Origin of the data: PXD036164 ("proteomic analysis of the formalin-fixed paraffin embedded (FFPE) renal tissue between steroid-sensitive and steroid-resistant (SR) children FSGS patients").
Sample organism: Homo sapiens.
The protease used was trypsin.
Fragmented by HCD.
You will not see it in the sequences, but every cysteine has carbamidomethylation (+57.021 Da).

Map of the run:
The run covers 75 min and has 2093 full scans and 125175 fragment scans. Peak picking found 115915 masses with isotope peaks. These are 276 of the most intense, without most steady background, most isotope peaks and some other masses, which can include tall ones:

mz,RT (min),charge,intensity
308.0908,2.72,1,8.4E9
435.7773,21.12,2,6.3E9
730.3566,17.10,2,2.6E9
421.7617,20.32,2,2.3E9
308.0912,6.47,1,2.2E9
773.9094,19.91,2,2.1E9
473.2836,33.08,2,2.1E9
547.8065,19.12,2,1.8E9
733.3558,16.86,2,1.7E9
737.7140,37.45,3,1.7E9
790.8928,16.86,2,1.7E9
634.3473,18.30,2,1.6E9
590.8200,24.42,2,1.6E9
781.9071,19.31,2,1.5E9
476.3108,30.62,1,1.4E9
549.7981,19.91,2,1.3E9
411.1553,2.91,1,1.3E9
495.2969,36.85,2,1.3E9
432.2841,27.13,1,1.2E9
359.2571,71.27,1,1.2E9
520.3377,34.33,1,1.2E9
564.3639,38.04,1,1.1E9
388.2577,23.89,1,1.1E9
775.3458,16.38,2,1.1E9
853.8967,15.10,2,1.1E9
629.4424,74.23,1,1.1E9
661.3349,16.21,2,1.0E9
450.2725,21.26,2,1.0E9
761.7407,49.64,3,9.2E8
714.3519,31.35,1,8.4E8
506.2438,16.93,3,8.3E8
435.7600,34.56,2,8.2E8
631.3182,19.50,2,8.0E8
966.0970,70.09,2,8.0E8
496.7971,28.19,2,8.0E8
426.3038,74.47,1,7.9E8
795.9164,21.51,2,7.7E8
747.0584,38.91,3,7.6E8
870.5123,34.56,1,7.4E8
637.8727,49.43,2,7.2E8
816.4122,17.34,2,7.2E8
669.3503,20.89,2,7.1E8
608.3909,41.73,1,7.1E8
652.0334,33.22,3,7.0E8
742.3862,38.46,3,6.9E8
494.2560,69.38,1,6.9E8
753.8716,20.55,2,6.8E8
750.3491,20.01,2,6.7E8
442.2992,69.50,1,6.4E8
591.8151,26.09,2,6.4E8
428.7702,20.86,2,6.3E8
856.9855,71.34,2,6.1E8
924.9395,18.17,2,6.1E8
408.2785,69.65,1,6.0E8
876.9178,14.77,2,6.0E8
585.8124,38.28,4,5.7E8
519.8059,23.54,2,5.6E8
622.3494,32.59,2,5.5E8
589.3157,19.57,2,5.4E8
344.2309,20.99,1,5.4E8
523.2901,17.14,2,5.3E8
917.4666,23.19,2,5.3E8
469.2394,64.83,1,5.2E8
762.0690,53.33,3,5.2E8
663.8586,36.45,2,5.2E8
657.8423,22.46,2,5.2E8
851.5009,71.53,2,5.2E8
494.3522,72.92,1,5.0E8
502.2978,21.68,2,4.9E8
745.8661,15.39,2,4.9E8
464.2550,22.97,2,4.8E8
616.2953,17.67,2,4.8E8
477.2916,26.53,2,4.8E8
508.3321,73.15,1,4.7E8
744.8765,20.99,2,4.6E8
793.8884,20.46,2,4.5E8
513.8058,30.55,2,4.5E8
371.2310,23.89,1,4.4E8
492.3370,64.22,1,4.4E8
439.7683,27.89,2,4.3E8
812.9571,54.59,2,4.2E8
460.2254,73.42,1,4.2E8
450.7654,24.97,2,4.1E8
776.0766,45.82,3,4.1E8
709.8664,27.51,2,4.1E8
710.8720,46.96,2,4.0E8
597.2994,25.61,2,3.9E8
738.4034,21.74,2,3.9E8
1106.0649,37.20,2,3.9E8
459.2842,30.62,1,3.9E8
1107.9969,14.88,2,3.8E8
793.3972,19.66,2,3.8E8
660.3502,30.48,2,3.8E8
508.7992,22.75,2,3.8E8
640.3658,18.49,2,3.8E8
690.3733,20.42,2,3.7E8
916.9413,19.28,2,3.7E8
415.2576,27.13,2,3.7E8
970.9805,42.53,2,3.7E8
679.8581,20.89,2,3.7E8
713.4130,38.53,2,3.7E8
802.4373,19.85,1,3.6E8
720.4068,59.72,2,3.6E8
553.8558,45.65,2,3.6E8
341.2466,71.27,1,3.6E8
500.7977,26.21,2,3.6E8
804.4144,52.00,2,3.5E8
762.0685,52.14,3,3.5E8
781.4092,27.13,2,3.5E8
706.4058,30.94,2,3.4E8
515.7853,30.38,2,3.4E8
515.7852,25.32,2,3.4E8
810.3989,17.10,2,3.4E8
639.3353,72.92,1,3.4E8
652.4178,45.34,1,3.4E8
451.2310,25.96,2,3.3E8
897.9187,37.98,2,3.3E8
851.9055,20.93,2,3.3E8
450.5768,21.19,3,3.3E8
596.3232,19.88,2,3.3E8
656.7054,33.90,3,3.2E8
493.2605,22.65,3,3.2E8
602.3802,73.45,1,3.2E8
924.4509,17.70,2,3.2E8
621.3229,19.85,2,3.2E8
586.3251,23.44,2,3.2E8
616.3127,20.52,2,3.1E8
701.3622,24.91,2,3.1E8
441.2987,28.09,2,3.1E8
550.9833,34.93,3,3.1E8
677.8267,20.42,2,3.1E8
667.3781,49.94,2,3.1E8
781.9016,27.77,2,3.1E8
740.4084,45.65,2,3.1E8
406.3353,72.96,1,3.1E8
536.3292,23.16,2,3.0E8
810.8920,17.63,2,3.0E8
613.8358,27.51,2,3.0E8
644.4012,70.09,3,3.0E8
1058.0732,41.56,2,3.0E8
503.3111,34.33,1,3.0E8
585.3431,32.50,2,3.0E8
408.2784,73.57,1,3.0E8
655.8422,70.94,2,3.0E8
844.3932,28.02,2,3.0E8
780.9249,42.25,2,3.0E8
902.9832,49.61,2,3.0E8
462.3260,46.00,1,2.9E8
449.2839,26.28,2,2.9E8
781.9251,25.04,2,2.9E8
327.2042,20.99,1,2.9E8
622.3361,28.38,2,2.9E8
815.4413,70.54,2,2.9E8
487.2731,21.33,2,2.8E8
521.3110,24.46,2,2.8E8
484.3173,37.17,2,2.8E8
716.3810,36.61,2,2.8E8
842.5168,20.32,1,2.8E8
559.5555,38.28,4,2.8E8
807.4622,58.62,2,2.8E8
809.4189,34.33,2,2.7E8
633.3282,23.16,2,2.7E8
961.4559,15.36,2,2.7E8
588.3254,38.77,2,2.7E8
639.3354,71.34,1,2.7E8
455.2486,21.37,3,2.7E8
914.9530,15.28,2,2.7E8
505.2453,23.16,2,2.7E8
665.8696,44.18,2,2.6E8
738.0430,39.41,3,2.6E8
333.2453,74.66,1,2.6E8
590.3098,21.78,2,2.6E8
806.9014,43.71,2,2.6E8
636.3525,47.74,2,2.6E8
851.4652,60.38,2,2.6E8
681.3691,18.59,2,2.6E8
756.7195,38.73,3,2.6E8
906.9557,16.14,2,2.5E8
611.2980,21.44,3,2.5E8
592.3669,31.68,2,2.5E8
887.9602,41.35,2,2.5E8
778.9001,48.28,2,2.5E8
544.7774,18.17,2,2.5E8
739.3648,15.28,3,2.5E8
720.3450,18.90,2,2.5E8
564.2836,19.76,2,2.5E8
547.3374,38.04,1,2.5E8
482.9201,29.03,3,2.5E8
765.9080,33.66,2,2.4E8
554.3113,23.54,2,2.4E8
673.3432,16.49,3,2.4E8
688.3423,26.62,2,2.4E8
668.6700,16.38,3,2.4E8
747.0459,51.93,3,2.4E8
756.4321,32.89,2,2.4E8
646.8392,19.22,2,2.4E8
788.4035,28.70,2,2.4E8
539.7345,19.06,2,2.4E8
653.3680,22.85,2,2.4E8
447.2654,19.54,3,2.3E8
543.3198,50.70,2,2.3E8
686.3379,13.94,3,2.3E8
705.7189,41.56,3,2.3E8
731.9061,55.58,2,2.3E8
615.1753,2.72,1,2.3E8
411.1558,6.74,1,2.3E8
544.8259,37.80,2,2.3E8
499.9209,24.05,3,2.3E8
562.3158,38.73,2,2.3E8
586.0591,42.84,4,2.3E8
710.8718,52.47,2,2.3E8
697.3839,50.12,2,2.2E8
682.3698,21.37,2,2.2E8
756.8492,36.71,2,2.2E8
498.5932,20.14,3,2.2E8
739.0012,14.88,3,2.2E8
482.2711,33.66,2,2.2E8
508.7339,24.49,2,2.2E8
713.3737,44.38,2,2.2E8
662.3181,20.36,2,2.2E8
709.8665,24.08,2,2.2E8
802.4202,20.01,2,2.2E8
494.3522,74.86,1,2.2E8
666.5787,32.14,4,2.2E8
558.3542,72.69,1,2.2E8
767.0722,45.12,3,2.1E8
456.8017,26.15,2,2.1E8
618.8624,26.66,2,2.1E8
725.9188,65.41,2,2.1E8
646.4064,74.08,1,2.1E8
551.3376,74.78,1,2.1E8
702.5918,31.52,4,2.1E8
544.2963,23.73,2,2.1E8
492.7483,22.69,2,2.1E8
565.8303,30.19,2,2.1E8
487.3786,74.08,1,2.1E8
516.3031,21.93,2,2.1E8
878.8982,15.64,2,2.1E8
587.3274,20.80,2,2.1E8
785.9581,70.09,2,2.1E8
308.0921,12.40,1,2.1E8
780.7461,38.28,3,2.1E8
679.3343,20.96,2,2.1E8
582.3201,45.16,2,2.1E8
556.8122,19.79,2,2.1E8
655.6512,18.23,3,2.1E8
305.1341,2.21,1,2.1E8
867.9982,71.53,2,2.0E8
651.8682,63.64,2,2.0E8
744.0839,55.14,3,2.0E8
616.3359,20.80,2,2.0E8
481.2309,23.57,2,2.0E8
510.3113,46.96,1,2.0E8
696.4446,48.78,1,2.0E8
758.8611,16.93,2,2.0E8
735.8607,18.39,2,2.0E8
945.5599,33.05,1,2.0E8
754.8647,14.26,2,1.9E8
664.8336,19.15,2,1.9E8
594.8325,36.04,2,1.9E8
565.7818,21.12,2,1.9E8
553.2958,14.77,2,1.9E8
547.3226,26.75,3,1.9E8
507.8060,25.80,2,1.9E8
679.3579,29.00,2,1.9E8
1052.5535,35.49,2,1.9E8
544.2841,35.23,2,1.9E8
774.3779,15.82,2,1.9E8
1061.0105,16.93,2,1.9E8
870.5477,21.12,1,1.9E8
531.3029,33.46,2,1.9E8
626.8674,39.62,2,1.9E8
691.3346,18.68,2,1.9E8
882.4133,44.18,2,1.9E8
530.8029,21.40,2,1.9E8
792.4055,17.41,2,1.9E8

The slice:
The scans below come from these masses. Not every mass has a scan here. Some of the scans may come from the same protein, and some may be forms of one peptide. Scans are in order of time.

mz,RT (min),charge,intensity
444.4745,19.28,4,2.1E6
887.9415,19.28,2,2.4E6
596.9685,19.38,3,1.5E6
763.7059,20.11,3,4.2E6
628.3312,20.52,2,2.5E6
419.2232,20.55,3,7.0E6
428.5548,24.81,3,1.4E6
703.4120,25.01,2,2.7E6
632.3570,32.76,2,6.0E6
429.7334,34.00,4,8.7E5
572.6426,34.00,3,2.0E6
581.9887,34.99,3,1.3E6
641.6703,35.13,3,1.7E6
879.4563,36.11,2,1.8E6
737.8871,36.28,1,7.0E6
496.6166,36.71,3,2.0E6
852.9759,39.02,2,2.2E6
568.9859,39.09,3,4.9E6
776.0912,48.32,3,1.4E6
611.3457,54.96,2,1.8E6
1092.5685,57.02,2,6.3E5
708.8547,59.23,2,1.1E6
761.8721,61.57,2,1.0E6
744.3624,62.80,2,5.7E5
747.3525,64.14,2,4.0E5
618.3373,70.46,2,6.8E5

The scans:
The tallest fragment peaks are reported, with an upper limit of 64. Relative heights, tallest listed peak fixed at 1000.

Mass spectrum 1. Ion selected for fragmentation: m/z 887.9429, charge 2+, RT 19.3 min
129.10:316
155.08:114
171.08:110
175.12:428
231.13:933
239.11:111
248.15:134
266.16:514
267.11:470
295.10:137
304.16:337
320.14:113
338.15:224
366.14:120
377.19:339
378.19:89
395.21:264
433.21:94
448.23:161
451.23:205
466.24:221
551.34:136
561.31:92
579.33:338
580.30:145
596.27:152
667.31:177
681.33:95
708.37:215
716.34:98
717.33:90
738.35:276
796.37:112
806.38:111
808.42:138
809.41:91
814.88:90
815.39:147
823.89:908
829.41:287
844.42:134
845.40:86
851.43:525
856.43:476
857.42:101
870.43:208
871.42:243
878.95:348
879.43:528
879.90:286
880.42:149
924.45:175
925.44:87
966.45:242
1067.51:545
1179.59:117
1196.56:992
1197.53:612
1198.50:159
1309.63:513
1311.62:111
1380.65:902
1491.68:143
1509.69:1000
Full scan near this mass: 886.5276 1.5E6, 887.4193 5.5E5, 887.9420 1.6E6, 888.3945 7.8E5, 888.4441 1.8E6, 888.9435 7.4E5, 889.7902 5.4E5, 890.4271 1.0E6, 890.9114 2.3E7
Ions assigned:
y1 +R: 175.12
y2 +E: 304.16
y3 +E: 433.21
y4 +Y: 596.27
y5 +A: 667.31
y6 +A: 738.35
y7 +I: 851.43
y8 +D: 966.45
y9 +T: 1067.51
y10 +E: 1196.56
y11 +I: 1309.63
y12 +A: 1380.65
y13 +E: 1509.69
y14^2 +H: 823.89
b2 +KH: 266.16
b3 +E: 395.21
b4 +A: 466.24
b5 +I: 579.33
b6 +E: 708.37
b7 +T: 809.41
b8 +D: 924.45
b11 +IAA: 1179.59
y13-H2O: 1491.68
y14-H2O^2: 814.88
b2-H2O: 248.15
b3-H2O: 377.19
b4-H2O: 448.23
b5-H2O: 561.31
a5: 551.34
parent-H2O^2: 878.95
parent-NH3^2: 879.43
int(HE-CO): 239.11
int(HE): 267.11
int(HEA-H2O): 320.14
int(HEA): 338.15
int(HEAI): 451.23
Leading candidate: KHEAIETDIAAYEER
Chance of being right: 0.99
Protein: Spectrin beta chain, non-erythrocytic 1 (SPTBN1, Q01082)

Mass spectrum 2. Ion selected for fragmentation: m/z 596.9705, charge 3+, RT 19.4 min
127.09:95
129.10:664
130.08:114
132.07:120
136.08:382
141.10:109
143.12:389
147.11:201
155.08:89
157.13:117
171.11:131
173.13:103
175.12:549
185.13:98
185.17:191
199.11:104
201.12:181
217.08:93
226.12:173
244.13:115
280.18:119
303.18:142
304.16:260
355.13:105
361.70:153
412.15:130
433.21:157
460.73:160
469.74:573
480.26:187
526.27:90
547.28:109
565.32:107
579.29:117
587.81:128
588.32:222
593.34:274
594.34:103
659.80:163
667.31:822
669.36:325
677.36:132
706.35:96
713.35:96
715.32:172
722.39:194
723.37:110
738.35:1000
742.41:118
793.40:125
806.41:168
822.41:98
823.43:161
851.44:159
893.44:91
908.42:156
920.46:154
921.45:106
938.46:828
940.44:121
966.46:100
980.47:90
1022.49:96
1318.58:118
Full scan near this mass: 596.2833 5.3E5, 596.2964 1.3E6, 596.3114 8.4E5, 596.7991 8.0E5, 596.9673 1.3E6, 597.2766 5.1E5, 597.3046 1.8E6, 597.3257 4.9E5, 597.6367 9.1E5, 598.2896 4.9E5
Relative to scan 1, this peptide measures about 14.02 Da heavier. Shared peaks include that scan's y1, y2, y3, y5, y6, y7 and y8. Shifted by that mass: that scan's b2 to 280.18, b4 to 480.26, b5 to 593.34, b6 to 722.39, b7 to 823.43.
Ions assigned:
y1 +R: 175.12
y2 +E: 304.16
y3 +E: 433.21
y5 +AY: 667.31
y6 +A: 738.35
y7 +I: 851.44
y8 +D: 966.46
b2 +K[Methyl]H: 280.18
b4 +EA: 480.26
b5 +I: 593.34
b6 +E: 722.39
b6^2: 361.70
b7 +T: 823.43
b8 +D: 938.46
b8^2: 469.74
b9^2 +I: 526.27
b7-NH3: 806.41
b8-H2O: 920.46
b8-NH3: 921.45
b8-H2O^2: 460.73
b11-H2O^2: 588.32
int(AI-CO): 157.13
int(AI): 185.13
int(TD): 217.08
immonium Y: 136.08
Leading candidate: K[Methyl]HEAIETDIAAYEER
Chance of being right: 0.85
Other candidates: other [0.15]
Protein: Spectrin beta chain, non-erythrocytic 1 (SPTBN1, Q01082)

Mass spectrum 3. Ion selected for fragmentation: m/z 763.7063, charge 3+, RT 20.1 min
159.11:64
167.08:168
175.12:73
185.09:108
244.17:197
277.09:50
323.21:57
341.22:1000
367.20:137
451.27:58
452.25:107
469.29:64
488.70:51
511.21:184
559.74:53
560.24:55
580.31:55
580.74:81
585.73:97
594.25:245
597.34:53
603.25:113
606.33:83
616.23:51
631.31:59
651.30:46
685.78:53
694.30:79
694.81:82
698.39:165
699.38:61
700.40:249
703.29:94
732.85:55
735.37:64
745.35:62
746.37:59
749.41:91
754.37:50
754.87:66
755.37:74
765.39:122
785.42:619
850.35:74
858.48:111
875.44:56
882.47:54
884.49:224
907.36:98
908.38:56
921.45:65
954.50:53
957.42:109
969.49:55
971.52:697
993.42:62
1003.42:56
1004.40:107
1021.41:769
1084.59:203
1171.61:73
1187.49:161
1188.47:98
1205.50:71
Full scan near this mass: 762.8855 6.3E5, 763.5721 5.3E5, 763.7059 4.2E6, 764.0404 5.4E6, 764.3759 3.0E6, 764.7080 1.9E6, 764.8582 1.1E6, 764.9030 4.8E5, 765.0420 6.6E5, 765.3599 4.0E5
Ions assigned:
y2 +PK: 244.17
y3 +P: 341.22
y4 +Q: 469.29
y5 +Q: 597.34
y6 +T: 698.39
y7 +S: 785.42
y8 +V: 884.49
y9 +S: 971.52
b2 +M[Oxidation]E: 277.09
b7: 850.35
b8 +G: 907.36
b9 +N: 1021.41
b9^2: 511.21
b10^2 +P: 559.74
b11 +S: 1205.50
b11^2: 603.25
y3-H2O: 323.21
y4-NH3: 452.25
y5-NH3: 580.31
y9-NH3: 954.50
b9-CH4SO: 957.42
b11-H2O: 1187.49
b11-NH3: 1188.47
b11-H2O^2: 594.25
b13-H2O^2: 694.30
int(PS-H2O): 167.08
int(PS): 185.09
b10^2 iso1: 560.24
b13-H2O^2 iso1: 694.81
Leading candidate: M[Oxidation]ETTHSFGNPSISVSTQQPPK
Chance of being right: 0.99
Protein: Lipoma-preferred partner (LPP, Q93052)

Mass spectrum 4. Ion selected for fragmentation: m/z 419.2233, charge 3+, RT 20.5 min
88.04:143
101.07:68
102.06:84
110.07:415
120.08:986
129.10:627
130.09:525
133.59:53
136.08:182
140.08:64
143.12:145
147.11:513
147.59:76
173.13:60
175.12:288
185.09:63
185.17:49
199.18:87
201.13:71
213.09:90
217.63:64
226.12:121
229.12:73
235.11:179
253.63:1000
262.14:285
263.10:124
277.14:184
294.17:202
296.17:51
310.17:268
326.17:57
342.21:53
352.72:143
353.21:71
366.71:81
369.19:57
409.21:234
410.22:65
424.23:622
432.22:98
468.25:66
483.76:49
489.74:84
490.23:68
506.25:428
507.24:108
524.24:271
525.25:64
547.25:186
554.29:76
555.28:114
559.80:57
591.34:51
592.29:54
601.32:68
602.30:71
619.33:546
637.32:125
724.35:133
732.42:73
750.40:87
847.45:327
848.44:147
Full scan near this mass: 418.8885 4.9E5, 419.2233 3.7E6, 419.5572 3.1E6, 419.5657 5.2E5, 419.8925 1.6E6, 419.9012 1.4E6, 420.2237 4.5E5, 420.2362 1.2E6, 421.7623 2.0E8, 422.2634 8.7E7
Ions assigned:
y1 +K: 147.11
y2 +D: 262.14
y3 +F: 409.21
y4 +D: 524.24
y5 +I: 637.32
y6 +L: 750.40
y9^2 +RPD: 559.80
b2 +HR: 294.17
b2^2: 147.59
b4 +PD: 506.25
b4^2: 253.63
b5 +L: 619.33
b5^2: 310.17
b6 +I: 732.42
b6^2: 366.71
b7 +D: 847.45
b7^2: 424.23
b9^2 +FD: 555.28
y1-H2O: 129.10
y1-NH3: 130.09
b2-NH3: 277.14
b5-H2O: 601.32
b5-NH3: 602.30
a5: 591.34
int(PD-CO): 185.09
int(DL-CO): 201.13
int(PD): 213.09
int(DL): 229.12
int(PDL): 326.17
int(RPD): 369.19
int(PDLID): 554.29
immonium D: 88.04
immonium H: 110.07
immonium F: 120.08
Leading candidate: HRPDLIDFDK
Chance of being right: 0.99
Protein: Spectrin beta chain, non-erythrocytic 1 (SPTBN1, Q01082) (or a close relative)

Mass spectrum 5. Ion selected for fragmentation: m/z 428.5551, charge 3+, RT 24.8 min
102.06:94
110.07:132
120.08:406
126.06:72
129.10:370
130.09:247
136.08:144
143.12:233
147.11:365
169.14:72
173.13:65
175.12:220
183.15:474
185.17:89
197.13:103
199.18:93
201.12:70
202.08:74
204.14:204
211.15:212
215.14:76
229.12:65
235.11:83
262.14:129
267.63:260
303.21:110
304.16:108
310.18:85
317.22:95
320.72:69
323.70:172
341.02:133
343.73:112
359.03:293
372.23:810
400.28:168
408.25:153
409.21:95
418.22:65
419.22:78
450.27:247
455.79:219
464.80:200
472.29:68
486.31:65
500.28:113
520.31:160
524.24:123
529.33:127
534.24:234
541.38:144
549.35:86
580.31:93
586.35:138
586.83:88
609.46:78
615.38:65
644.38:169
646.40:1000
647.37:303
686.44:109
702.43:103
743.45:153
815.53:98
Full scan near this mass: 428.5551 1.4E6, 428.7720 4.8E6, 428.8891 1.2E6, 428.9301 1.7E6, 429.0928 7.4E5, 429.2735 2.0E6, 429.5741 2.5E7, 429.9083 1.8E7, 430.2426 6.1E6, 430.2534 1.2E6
Against scan 4, the neutral mass is about 28.00 Da heavier. Recurring here: that scan's y1, y2, y3 and y4. Shifted by that mass, divided by the ion's charge: that scan's b4 to 534.24, b4^2 to 267.63.
Ions assigned:
y1 +K: 147.11
y2 +D: 262.14
y3 +F: 409.21
y4 +D: 524.24
b3 +[Formyl]-HRP: 419.22
b4 +D: 534.24
b4^2: 267.63
y1-H2O: 129.10
y1-NH3: 130.09
immonium H: 110.07
immonium F: 120.08
Leading candidate: [Formyl]-HRPDLIDFDK
Chance of being right: 0.65
Other candidates: other [0.35]
Protein: Spectrin beta chain, non-erythrocytic 1 (SPTBN1, Q01082) (or a close relative), if the peptide is right

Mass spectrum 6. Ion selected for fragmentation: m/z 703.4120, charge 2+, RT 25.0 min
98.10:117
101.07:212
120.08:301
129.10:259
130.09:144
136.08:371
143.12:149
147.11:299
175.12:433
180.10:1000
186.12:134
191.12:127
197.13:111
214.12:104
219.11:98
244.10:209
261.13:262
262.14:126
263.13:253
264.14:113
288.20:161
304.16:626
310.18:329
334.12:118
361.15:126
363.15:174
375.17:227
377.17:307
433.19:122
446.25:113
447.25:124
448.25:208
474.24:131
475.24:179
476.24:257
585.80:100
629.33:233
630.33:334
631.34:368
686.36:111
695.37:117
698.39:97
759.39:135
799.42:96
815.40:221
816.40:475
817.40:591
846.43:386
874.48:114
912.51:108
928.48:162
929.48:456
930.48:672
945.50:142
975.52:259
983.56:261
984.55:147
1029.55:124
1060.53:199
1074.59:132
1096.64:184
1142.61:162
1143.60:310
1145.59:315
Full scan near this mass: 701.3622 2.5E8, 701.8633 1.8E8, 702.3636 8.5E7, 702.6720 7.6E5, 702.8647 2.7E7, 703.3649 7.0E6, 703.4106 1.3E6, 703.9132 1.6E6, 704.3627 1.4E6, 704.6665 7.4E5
Ions assigned:
y1 +K: 147.11
y2 +Y: 310.18
b6: 698.39
b9 +TLA: 983.56
b10 +L: 1096.64
y1-H2O: 129.10
y1-NH3: 130.09
b8-NH3^2: 448.25
immonium Q: 101.07
immonium Y: 136.08
Leading candidate: K[Methyl]QALQDTLALYK
Chance of being right: 0.35
Other candidates: other [0.65]
Protein: Spectrin beta chain, non-erythrocytic 1 (SPTBN1, Q01082), if the peptide is right

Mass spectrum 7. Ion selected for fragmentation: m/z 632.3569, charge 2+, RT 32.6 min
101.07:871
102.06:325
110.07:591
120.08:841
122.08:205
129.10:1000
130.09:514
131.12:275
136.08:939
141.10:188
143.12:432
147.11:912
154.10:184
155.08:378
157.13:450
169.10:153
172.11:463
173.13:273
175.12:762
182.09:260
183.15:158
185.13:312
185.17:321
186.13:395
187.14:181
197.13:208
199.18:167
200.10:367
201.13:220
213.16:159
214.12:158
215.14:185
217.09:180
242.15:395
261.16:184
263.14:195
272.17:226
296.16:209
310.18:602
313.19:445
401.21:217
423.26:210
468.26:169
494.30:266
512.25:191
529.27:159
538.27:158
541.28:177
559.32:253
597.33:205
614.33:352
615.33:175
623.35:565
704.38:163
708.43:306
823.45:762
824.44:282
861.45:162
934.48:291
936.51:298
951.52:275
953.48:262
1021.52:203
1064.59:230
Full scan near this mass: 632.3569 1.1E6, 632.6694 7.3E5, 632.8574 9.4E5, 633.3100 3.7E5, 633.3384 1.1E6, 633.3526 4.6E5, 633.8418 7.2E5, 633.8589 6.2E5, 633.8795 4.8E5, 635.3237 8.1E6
Ions assigned:
y1 +K: 147.11
y2 +Y: 310.18
y3 +L: 423.26
y4 +A: 494.30
y6 +TL: 708.43
y7 +D: 823.45
y8 +Q: 951.52
y9 +L: 1064.59
b2 +QA: 200.10
b3 +L: 313.19
y1-H2O: 129.10
y1-NH3: 130.09
y8-NH3: 934.48
y10-H2O^2: 559.32
b2-H2O: 182.09
b3-NH3: 296.16
b5-H2O: 538.27
b9-H2O: 936.51
a1: 101.07
a2: 172.11
parent-H2O^2: 623.35
int(AL-CO): 157.13
int(AL): 185.13
int(TL-CO): 187.14
int(TL-H2O): 197.13
int(TL): 215.14
int(LQ): 242.15
int(DTLA): 401.21
immonium Y: 136.08
Leading candidate: QALQDTLALYK
Chance of being right: 0.99
Protein: Spectrin beta chain, non-erythrocytic 1 (SPTBN1, Q01082)

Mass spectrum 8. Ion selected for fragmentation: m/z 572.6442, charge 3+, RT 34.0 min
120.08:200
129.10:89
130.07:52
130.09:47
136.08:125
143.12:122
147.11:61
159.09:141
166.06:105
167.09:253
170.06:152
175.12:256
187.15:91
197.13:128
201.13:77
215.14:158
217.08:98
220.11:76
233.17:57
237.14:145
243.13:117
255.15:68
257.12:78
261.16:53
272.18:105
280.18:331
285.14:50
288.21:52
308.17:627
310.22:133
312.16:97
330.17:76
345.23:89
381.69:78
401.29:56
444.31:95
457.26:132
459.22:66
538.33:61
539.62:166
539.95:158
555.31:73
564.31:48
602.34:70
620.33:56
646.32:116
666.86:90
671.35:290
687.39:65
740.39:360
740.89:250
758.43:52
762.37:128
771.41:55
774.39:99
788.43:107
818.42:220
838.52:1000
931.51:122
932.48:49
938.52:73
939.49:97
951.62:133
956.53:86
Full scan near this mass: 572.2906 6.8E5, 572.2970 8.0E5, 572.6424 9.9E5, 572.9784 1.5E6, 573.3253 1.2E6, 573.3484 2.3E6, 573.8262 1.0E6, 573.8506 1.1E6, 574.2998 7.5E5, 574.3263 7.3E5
Ions assigned:
y1 +R: 175.12
y2 +L: 288.21
y3 +L: 401.29
y6 +LED: 758.43
y10^2: 602.34
y11^2 +E: 666.86
y12^2 +F: 740.39
y13^3 +H: 539.62
b2 +VH: 237.14
b13^2: 771.41
immonium F: 120.08
Leading candidate: VHFEESSK[Methyl]LEDLLR
Chance of being right: 0.15
Other candidates: VHFEESSKLE[Methyl]DLLR [0.05]; VHFEESSKLED[Methyl]LLR [0.05]; VHFEE[Methyl]SSKLEDLLR [0.05]; other [0.70]
Protein: X-ray repair cross-complementing protein 6 (XRCC6, P12956), if the peptide is right

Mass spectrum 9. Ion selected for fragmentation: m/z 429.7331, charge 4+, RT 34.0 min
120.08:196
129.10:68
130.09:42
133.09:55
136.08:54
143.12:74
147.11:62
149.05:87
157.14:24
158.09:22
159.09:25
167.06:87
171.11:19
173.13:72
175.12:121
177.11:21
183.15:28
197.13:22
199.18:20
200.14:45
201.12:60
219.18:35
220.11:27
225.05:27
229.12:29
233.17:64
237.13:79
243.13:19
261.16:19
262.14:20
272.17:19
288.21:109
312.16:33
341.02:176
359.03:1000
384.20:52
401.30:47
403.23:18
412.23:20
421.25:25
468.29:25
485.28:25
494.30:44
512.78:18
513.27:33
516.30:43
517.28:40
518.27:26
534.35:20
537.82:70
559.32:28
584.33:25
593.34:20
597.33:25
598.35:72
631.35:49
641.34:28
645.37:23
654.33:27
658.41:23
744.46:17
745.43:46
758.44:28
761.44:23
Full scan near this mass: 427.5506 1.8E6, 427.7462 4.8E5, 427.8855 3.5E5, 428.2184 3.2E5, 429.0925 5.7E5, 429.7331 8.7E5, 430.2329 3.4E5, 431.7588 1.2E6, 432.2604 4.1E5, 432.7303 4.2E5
Ions assigned:
y1 +R: 175.12
y2 +L: 288.21
y3 +L: 401.30
y5 +ED: 645.37
y6 +L: 758.44
y8^2 +SK[Methyl]: 494.30
y9^2 +S: 537.82
b2 +VH: 237.13
b3 +F: 384.20
y1-NH3: 158.09
y10-H2O^2: 593.34
immonium F: 120.08
Leading candidate: VHFEESSK[Methyl]LEDLLR
Chance of being right: 0.85
Other candidates: other [0.15]
Protein: X-ray repair cross-complementing protein 6 (XRCC6, P12956)

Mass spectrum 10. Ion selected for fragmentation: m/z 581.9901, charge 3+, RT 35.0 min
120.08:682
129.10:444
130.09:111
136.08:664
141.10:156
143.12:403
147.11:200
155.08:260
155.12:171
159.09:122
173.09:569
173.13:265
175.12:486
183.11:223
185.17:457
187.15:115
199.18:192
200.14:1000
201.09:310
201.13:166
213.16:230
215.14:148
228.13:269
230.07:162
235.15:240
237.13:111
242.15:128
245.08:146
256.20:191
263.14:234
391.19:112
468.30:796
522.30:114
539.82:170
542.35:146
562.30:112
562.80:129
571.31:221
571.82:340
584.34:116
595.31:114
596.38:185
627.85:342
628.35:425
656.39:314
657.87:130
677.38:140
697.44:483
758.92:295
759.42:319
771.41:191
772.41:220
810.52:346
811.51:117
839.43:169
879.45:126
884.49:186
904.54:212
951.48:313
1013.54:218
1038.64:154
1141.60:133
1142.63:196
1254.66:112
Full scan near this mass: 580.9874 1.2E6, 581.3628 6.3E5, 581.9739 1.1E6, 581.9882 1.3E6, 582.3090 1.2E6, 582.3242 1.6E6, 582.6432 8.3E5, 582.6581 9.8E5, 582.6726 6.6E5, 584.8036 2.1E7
Ions assigned:
y1 +R: 175.12
y6: 656.39
y7 +D: 771.41
y8 +L: 884.49
y9 +E: 1013.54
y10 +Q: 1141.60
y10^2: 571.31
y11 +L: 1254.66
y11^2: 627.85
y12^2 +V: 677.38
y13^2 +Y: 758.92
b2 +NI: 228.13
b3 +Y: 391.19
y10-H2O^2: 562.30
y10-NH3^2: 562.80
a2: 200.14
immonium Y: 136.08
y11^2 iso1: 628.35
y13^2 iso1: 759.42
Leading candidate: NIYVLQELDNPGAK[Methyl]R
Chance of being right: 0.85
Other candidates: other [0.15]
Protein: X-ray repair cross-complementing protein 6 (XRCC6, P12956)

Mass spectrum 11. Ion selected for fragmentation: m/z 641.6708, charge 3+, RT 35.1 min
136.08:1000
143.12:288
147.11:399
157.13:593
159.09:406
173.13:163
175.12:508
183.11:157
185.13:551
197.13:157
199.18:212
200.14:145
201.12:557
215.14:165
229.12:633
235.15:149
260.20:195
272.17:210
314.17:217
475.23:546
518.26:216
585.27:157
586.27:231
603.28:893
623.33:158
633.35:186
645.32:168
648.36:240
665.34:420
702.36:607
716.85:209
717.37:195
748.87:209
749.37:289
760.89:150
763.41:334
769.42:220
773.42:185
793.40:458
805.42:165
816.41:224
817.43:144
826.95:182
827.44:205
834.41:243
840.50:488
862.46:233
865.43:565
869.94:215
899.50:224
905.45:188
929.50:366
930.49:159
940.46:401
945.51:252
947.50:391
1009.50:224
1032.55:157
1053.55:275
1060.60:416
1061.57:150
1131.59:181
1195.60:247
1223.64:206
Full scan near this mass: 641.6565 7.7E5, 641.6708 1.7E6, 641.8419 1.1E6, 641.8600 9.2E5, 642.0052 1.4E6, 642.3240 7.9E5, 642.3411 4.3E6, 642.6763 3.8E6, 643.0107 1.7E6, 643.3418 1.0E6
Ions assigned:
y1 +K: 147.11
y2 +L: 260.20
y8: 1009.50
y9 +W: 1195.60
y12^2 +SDV: 748.87
y13^2 +I: 805.42
y14^2 +E: 869.94
y15^2 +A: 905.45
b2 +LA: 185.13
b3 +E: 314.17
y7-H2O: 862.46
a2: 157.13
immonium W: 159.09
y12^2 iso1: 749.37
Leading candidate: LAEISDVWEEM[Oxidation]K[Methyl]TTLK
Chance of being right: 0.55
Other candidates: LAEISDVWEE[Methyl]M[Oxidation]KTTLK [0.20]; LAEISDVWE[Methyl]EM[Oxidation]KTTLK [0.10]; other [0.15]
Protein: Spectrin beta chain, non-erythrocytic 1 (SPTBN1, Q01082)

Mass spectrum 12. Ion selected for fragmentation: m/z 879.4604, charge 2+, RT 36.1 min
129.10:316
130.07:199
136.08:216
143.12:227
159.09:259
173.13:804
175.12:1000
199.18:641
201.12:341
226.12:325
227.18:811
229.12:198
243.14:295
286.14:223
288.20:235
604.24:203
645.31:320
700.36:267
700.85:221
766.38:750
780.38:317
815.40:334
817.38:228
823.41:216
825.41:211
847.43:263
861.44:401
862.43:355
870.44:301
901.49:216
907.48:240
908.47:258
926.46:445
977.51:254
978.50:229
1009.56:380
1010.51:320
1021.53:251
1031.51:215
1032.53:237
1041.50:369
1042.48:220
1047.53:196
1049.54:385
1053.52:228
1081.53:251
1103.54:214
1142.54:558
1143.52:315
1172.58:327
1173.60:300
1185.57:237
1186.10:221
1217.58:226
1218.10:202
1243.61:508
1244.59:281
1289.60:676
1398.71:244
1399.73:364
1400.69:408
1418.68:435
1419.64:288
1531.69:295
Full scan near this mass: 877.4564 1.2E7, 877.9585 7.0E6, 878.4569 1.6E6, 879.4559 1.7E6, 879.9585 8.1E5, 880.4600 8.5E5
Ions assigned:
y1 +R: 175.12
y6: 825.41
y7 +T: 926.46
y8 +D: 1041.50
y9 +T: 1142.54
y10 +F: 1289.60
y10^2: 645.31
y11 +E: 1418.68
y12^2 +L: 766.38
b2 +LL: 227.18
a2: 199.18
parent-H2O^2: 870.44
immonium Y: 136.08
Leading candidate: LLLEFTDTSYEEK[Methyl]R
Chance of being right: 0.50
Other candidates: LLLEFTDTSYE[Methyl]EKR [0.20]; LLLEFTDTSYEE[Methyl]KR [0.20]; other [0.10]
Protein: Glutathione S-transferase Mu 3 (GSTM3, P21266)

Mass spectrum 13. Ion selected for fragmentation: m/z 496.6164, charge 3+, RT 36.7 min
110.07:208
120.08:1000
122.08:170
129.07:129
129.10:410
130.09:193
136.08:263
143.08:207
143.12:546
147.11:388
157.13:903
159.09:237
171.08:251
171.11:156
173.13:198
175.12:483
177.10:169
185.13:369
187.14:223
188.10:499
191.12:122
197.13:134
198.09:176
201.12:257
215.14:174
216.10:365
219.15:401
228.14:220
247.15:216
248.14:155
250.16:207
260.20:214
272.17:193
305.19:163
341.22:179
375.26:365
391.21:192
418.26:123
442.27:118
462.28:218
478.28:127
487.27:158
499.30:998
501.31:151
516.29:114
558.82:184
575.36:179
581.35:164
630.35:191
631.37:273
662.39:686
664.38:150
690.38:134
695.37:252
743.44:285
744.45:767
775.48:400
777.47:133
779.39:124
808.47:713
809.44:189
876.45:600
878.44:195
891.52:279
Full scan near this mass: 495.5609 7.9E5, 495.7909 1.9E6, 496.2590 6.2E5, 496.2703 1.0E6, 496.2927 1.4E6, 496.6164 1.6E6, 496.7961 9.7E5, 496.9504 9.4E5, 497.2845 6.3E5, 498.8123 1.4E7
Ions assigned:
y1 +R: 175.12
y4 +PNL: 499.30
y4^2: 250.16
b2 +LT: 215.14
b5^2 +AK[Methyl]D: 272.17
b6 +F: 690.38
b8 +AD: 876.45
b2-H2O: 197.13
a2: 187.14
a6: 662.39
immonium F: 120.08
Leading candidate: LTAK[Methyl]DFADIPNLR
Chance of being right: 0.65
Other candidates: LTAKD[Methyl]FADIPNLR [0.20]; other [0.15]
Protein: Mimecan (OGN, P20774)

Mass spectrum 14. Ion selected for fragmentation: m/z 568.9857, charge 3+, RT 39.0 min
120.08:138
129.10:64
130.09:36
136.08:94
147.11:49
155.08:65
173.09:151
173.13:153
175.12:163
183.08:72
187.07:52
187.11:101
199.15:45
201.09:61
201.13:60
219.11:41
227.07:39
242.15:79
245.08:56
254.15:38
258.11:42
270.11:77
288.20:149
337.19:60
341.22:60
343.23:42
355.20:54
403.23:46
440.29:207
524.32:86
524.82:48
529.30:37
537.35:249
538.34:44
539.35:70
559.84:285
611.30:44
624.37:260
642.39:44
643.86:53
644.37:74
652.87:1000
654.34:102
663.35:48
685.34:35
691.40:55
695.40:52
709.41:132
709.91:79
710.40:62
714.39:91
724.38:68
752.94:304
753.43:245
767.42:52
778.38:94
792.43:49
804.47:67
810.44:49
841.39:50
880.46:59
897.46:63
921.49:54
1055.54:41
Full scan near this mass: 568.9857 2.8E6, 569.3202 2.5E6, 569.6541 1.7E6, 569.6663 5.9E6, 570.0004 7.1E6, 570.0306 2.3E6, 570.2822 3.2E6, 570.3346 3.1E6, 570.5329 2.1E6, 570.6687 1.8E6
Ions assigned:
y1 +R: 175.12
y2 +L: 288.20
y5 +QQF: 691.40
y6 +L: 804.47
y8^2 +SK[Dimethyl]: 524.32
y9^2 +A: 559.84
y10^2 +E: 624.37
y11^2 +G: 652.87
y12^2 +L: 709.41
y13^2 +S: 752.94
b2 +EA: 201.09
y11-H2O^2: 643.86
y11-NH3^2: 644.37
b2-H2O: 183.08
b3-H2O: 270.11
a2: 173.09
int(SL-CO): 173.13
int(GE): 187.07
int(SL): 201.13
int(LQ): 242.15
int(GEA): 258.11
immonium F: 120.08
Leading candidate: EASLGEASK[Dimethyl]LQQFLR
Chance of being right: 0.85
Other candidates: other [0.15]
Protein: Spectrin beta chain, non-erythrocytic 1 (SPTBN1, Q01082)

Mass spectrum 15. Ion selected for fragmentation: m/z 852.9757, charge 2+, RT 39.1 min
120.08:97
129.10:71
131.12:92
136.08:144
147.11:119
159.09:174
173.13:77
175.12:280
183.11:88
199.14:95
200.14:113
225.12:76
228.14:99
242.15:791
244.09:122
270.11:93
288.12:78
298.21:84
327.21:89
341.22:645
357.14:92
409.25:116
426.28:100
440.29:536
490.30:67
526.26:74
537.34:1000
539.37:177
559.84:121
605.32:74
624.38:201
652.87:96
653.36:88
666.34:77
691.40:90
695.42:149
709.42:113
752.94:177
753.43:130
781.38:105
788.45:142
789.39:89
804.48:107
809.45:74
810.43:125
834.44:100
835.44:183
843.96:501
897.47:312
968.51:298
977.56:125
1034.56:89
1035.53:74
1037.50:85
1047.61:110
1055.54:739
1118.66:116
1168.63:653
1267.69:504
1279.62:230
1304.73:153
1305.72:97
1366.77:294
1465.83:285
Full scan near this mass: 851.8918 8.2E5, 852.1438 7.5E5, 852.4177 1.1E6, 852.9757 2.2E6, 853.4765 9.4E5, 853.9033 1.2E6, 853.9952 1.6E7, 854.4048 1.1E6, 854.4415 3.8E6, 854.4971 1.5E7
The same neutral mass as scan 14, in a different charge state and at about the same time. The peaks in common include scan 14's y1, y5, y6, y9^2, y11^2, y12^2 and y13^2.
Ions assigned:
y1 +R: 175.12
y5: 691.40
y6 +L: 804.48
y9 +ASK[Dimethyl]: 1118.66
y9^2: 559.84
y11 +GE: 1304.73
y11^2: 652.87
y12^2 +L: 709.42
y13^2 +S: 752.94
y14^2 +A: 788.45
b3 +EAS: 288.12
b3-H2O: 270.11
parent-H2O^2: 843.96
immonium F: 120.08
Leading candidate: EASLGEASK[Dimethyl]LQQFLR
Chance of being right: 0.85
Other candidates: other [0.15]
Protein: Spectrin beta chain, non-erythrocytic 1 (SPTBN1, Q01082)

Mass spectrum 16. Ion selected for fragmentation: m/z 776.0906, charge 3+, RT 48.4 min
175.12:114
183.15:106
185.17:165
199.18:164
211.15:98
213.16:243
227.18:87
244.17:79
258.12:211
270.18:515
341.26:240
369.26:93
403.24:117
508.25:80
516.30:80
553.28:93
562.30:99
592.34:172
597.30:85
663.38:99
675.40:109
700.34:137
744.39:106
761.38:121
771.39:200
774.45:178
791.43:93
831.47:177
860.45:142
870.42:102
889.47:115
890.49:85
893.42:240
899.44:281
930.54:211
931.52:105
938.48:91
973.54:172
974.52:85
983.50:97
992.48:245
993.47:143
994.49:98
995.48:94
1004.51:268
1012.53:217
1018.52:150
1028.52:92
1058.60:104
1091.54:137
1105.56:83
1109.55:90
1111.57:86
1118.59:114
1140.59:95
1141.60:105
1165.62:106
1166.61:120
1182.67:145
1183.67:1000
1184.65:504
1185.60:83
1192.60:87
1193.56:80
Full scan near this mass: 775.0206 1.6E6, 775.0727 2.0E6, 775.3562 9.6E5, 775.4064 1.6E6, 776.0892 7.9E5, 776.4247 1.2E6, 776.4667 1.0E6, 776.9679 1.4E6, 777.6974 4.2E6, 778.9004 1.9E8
Ions assigned:
y1 +R: 175.12
y4 +NTY: 553.28
y5 +F: 700.34
y6 +A: 771.39
y7 +Q: 899.44
y8 +L: 1012.53
y9 +Q: 1140.59
y17^2: 983.50
b5: 562.30
b7 +LV: 774.45
b8 +G: 831.47
b9 +V: 930.54
b10 +Q: 1058.60
y8-H2O: 994.49
y8-NH3: 995.48
y17-H2O^2: 974.52
int(LVG): 270.18
y9 iso1: 1141.60
Leading candidate: K[Methyl]FANSLVGVQQQLQAFNTYR
Chance of being right: 0.80
Other candidates: other [0.20]
Protein: Spectrin beta chain, non-erythrocytic 1 (SPTBN1, Q01082), if the peptide is right

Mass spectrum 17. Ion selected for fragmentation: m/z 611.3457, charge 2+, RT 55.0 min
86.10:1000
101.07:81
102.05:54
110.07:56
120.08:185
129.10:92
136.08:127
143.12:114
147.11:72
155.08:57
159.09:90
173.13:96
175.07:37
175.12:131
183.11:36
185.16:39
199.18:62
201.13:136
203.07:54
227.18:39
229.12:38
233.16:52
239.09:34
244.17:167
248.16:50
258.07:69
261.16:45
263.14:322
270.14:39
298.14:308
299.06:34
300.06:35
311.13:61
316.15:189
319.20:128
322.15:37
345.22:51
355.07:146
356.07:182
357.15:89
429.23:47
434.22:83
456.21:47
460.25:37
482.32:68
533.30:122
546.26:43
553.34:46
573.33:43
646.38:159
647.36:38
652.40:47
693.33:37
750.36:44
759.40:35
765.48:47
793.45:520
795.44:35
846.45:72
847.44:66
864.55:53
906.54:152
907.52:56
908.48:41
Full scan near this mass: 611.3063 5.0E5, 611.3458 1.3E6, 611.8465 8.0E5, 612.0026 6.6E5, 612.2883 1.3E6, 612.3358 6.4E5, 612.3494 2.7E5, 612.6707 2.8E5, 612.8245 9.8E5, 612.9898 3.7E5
Ions assigned: none
Leading candidate: no confident match

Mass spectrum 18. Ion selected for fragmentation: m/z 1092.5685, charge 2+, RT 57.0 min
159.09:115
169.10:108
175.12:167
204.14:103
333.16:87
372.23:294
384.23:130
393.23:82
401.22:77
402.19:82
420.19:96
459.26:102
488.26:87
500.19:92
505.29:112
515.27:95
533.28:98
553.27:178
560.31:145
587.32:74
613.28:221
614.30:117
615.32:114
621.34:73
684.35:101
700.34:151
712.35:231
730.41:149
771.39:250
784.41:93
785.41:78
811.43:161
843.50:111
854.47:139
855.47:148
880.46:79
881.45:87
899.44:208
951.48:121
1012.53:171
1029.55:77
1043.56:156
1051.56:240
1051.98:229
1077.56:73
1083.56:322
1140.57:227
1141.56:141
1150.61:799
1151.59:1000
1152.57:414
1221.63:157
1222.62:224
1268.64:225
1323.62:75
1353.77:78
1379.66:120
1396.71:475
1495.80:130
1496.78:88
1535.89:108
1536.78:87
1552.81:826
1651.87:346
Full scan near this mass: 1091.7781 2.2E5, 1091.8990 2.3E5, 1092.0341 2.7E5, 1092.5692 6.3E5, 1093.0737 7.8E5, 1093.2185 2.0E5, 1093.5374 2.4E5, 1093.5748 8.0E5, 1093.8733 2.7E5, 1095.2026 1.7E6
Ions assigned:
y1 +R: 175.12
y4 +NTY: 553.27
y5 +F: 700.34
y6 +A: 771.39
y7 +Q: 899.44
y8 +L: 1012.53
y9 +Q: 1140.57
y10 +Q: 1268.64
y11 +Q: 1396.71
y12 +V: 1495.80
y13 +G: 1552.81
y14 +V: 1651.87
b3 +FAN: 333.16
b4 +S: 420.19
b5 +L: 533.28
y7-H2O: 881.45
y11-NH3: 1379.66
b4-H2O: 402.19
b5-H2O: 515.27
b6-NH3: 615.32
parent-H2O^2: 1083.56
int(VGVQ): 384.23
Leading candidate: FANSLVGVQQQLQAFNTYR
Chance of being right: 0.90
Protein: Spectrin beta chain, non-erythrocytic 1 (SPTBN1, Q01082)

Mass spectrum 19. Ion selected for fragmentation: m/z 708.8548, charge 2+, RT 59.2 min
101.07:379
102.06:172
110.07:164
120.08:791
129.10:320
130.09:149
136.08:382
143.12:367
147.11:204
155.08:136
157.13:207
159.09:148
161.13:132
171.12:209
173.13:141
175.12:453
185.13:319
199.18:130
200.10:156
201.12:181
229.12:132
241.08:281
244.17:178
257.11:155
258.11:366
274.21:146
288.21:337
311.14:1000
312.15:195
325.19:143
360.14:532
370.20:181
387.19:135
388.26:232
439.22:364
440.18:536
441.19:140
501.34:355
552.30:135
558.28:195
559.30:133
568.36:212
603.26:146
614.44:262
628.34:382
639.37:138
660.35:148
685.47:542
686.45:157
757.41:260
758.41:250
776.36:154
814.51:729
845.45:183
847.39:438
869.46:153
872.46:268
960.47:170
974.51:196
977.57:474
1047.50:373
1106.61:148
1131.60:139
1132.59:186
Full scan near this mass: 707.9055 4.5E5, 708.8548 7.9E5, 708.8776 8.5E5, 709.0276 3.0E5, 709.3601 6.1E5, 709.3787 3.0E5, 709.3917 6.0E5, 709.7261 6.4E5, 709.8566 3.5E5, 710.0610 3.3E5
Ions assigned:
y1 +R: 175.12
y2 +L: 288.21
y7: 847.39
y8 +I: 960.47
y9 +S: 1047.50
b2 +[Formyl]-DI: 257.11
b3 +I: 370.20
y11-H2O^2: 628.34
b4-H2O: 439.22
b5-H2O: 552.30
a2: 229.12
immonium E: 102.06
Leading candidate: [Formyl]-DIISIAEDEDLR
Chance of being right: 0.75
Other candidates: other [0.25]
Protein: X-ray repair cross-complementing protein 6 (XRCC6, P12956), if the peptide is right

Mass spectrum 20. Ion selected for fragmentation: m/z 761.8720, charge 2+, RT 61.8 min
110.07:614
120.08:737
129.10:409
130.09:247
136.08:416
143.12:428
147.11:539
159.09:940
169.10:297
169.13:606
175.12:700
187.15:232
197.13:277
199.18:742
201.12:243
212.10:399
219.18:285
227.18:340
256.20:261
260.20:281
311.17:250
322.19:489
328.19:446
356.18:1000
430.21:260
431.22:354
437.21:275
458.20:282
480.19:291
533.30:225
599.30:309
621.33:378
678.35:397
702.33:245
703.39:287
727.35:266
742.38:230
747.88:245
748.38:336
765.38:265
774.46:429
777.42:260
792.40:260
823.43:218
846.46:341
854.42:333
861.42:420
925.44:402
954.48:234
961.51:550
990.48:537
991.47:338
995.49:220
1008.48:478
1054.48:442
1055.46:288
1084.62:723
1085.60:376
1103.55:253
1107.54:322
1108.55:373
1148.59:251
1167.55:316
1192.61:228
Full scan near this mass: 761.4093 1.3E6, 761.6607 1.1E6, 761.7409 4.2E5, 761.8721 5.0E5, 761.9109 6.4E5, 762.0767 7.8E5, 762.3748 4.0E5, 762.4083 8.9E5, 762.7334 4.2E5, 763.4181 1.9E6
Ions assigned:
y1 +R: 175.12
y2 +F: 322.19
y8: 1054.48
y9 +I: 1167.55
b3 +[Formyl]-VDI: 356.18
y7-CH4SO: 861.42
y9-CH4SO: 1103.55
a3: 328.19
immonium F: 120.08
Leading candidate: [Formyl]-VDIIENQVM[Oxidation]DFR
Chance of being right: 0.40
Other candidates: other [0.60]
Protein: Glutathione S-transferase Mu 3 (GSTM3, P21266), if the peptide is right

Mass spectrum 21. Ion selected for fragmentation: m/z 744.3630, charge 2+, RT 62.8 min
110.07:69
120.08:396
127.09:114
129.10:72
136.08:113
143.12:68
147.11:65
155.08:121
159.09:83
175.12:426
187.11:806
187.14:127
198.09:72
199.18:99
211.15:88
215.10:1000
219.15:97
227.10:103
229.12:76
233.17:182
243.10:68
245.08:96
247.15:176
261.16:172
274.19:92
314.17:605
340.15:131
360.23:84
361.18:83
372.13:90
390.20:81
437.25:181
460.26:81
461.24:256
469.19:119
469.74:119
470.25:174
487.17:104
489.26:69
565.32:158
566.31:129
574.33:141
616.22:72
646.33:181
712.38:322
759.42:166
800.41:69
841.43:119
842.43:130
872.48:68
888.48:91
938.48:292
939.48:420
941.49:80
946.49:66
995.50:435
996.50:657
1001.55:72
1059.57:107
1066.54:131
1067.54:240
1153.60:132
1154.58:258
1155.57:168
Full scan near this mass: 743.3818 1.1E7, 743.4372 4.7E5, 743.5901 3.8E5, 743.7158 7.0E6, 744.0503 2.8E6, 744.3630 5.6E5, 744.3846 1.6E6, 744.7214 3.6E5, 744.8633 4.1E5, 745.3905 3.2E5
Ions assigned:
y1 +R: 175.12
y3 +GE: 361.18
y4 +V: 460.26
y5 +W: 646.33
y6 +L: 759.42
y8 +EI: 1001.55
b2 +[Formyl]-DV: 243.10
b4 +ED: 487.17
b5 +E: 616.22
a2: 215.10
Leading candidate: [Formyl]-DVEDEILWVGER
Chance of being right: 0.50
Other candidates: other [0.50]
Protein: Spectrin beta chain, non-erythrocytic 1 (SPTBN1, Q01082), if the peptide is right

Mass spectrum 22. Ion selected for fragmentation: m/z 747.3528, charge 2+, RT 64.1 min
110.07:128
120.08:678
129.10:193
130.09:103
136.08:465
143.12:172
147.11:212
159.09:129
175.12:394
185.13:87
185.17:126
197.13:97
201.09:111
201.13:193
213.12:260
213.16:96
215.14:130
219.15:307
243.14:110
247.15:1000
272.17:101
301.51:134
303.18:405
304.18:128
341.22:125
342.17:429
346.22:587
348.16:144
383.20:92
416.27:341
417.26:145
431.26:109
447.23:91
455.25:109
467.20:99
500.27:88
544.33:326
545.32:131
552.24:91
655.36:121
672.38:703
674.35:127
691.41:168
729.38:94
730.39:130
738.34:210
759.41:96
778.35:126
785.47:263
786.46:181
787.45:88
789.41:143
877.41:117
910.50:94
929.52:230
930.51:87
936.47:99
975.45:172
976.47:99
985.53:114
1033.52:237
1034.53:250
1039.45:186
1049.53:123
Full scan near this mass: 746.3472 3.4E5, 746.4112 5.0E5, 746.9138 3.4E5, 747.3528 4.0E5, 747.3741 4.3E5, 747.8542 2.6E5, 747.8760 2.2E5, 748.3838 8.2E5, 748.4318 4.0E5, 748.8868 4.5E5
Ions assigned:
y1 +K: 147.11
y4 +EEM[Oxidation]: 552.24
y8: 1039.45
b2 +[Formyl]-LA: 213.12
b3 +E: 342.17
b4 +I: 455.25
y1-H2O: 129.10
y1-NH3: 130.09
y8-CH4SO: 975.45
a2: 185.13
parent-H2O^2: 738.34
immonium W: 159.09
Leading candidate: [Formyl]-LAEISDVWEEM[Oxidation]K
Chance of being right: 0.40
Other candidates: other [0.60]
Protein: Spectrin beta chain, non-erythrocytic 1 (SPTBN1, Q01082), if the peptide is right

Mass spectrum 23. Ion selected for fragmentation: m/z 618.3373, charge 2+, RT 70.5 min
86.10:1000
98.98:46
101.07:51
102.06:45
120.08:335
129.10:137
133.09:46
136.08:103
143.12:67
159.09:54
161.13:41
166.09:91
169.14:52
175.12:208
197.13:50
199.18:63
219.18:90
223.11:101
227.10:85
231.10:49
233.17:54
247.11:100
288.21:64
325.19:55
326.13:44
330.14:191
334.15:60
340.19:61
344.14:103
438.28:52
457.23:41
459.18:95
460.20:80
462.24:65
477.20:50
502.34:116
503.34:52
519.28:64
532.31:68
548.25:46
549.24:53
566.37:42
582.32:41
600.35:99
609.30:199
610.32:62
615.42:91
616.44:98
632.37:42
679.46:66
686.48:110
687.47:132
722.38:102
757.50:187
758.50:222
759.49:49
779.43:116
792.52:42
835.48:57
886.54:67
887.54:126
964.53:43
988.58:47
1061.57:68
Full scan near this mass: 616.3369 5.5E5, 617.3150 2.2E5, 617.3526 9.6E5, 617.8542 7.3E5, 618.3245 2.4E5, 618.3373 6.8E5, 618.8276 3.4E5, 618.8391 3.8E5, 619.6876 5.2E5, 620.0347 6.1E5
Ions assigned:
y5: 519.28
y6 +L: 632.37
y7 +F: 779.43
b3 +[Formyl]-DSL: 344.14
b4 +I: 457.23
y1-H2O: 129.10
y9-NH3: 988.58
b3-H2O: 326.13
immonium L/I: 86.10
immonium F: 120.08
Leading candidate: [Formyl]-DSLIFLVDASK
Chance of being right: 0.35
Other candidates: other [0.65]
Protein: X-ray repair cross-complementing protein 6 (XRCC6, P12956), if the peptide is right

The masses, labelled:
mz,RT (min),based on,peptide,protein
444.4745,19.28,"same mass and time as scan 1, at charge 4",KHEAIETDIAAYEER,SPTBN1
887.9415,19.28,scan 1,KHEAIETDIAAYEER,SPTBN1
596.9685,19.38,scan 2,K[Methyl]HEAIETDIAAYEER,SPTBN1
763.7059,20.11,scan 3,M[Oxidation]ETTHSFGNPSISVSTQQPPK,LPP
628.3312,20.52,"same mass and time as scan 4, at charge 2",HRPDLIDFDK,SPTBN1 (or a close relative)
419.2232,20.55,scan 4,HRPDLIDFDK,SPTBN1 (or a close relative)
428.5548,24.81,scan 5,[Formyl]-HRPDLIDFDK (uncertain),"SPTBN1 (or a close relative), if the peptide is right"
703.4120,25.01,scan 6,K[Methyl]QALQDTLALYK (only a guess),"SPTBN1, if the peptide is right"
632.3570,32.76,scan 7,QALQDTLALYK,SPTBN1
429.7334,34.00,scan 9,VHFEESSK[Methyl]LEDLLR,XRCC6
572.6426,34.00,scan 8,VHFEESSK[Methyl]LEDLLR (only a guess),"XRCC6, if the peptide is right"
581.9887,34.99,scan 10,NIYVLQELDNPGAK[Methyl]R,XRCC6
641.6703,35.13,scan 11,LAEISDVWEEM[Oxidation]K[Methyl]TTLK (site uncertain),SPTBN1
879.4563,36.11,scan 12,LLLEFTDTSYEEK[Methyl]R (site uncertain),GSTM3
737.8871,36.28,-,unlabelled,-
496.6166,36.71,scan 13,LTAK[Methyl]DFADIPNLR (site uncertain),OGN
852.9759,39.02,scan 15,EASLGEASK[Dimethyl]LQQFLR,SPTBN1
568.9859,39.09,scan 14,EASLGEASK[Dimethyl]LQQFLR,SPTBN1
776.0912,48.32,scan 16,K[Methyl]FANSLVGVQQQLQAFNTYR (uncertain),"SPTBN1, if the peptide is right"
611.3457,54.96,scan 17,unlabelled,-
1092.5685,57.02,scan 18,FANSLVGVQQQLQAFNTYR,SPTBN1
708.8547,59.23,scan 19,[Formyl]-DIISIAEDEDLR (uncertain),"XRCC6, if the peptide is right"
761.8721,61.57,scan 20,[Formyl]-VDIIENQVM[Oxidation]DFR (only a guess),"GSTM3, if the peptide is right"
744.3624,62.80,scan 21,[Formyl]-DVEDEILWVGER (uncertain),"SPTBN1, if the peptide is right"
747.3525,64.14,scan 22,[Formyl]-LAEISDVWEEM[Oxidation]K (only a guess),"SPTBN1, if the peptide is right"
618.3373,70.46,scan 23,[Formyl]-DSLIFLVDASK (only a guess),"XRCC6, if the peptide is right"

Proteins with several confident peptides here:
- Scans 1, 2, 4, 7, 11, 14, 15 and 18: 6 peptides of Spectrin beta chain, non-erythrocytic 1 (SPTBN1, Q01082). These scans cover residues 215-224, 330-348, 463-477, 843-853, 1037-1052 and 1055-1069 of its 2364 residues. 1 of the peptides could also come from a close relative. Scans 5, 6, 16, 21 and 22 may belong here too.
- Scans 9 and 10: 2 peptides of X-ray repair cross-complementing protein 6 (XRCC6, P12956). These scans cover residues 101-115 and 231-244 of its 609 residues. Scans 8, 19 and 23 may belong here too.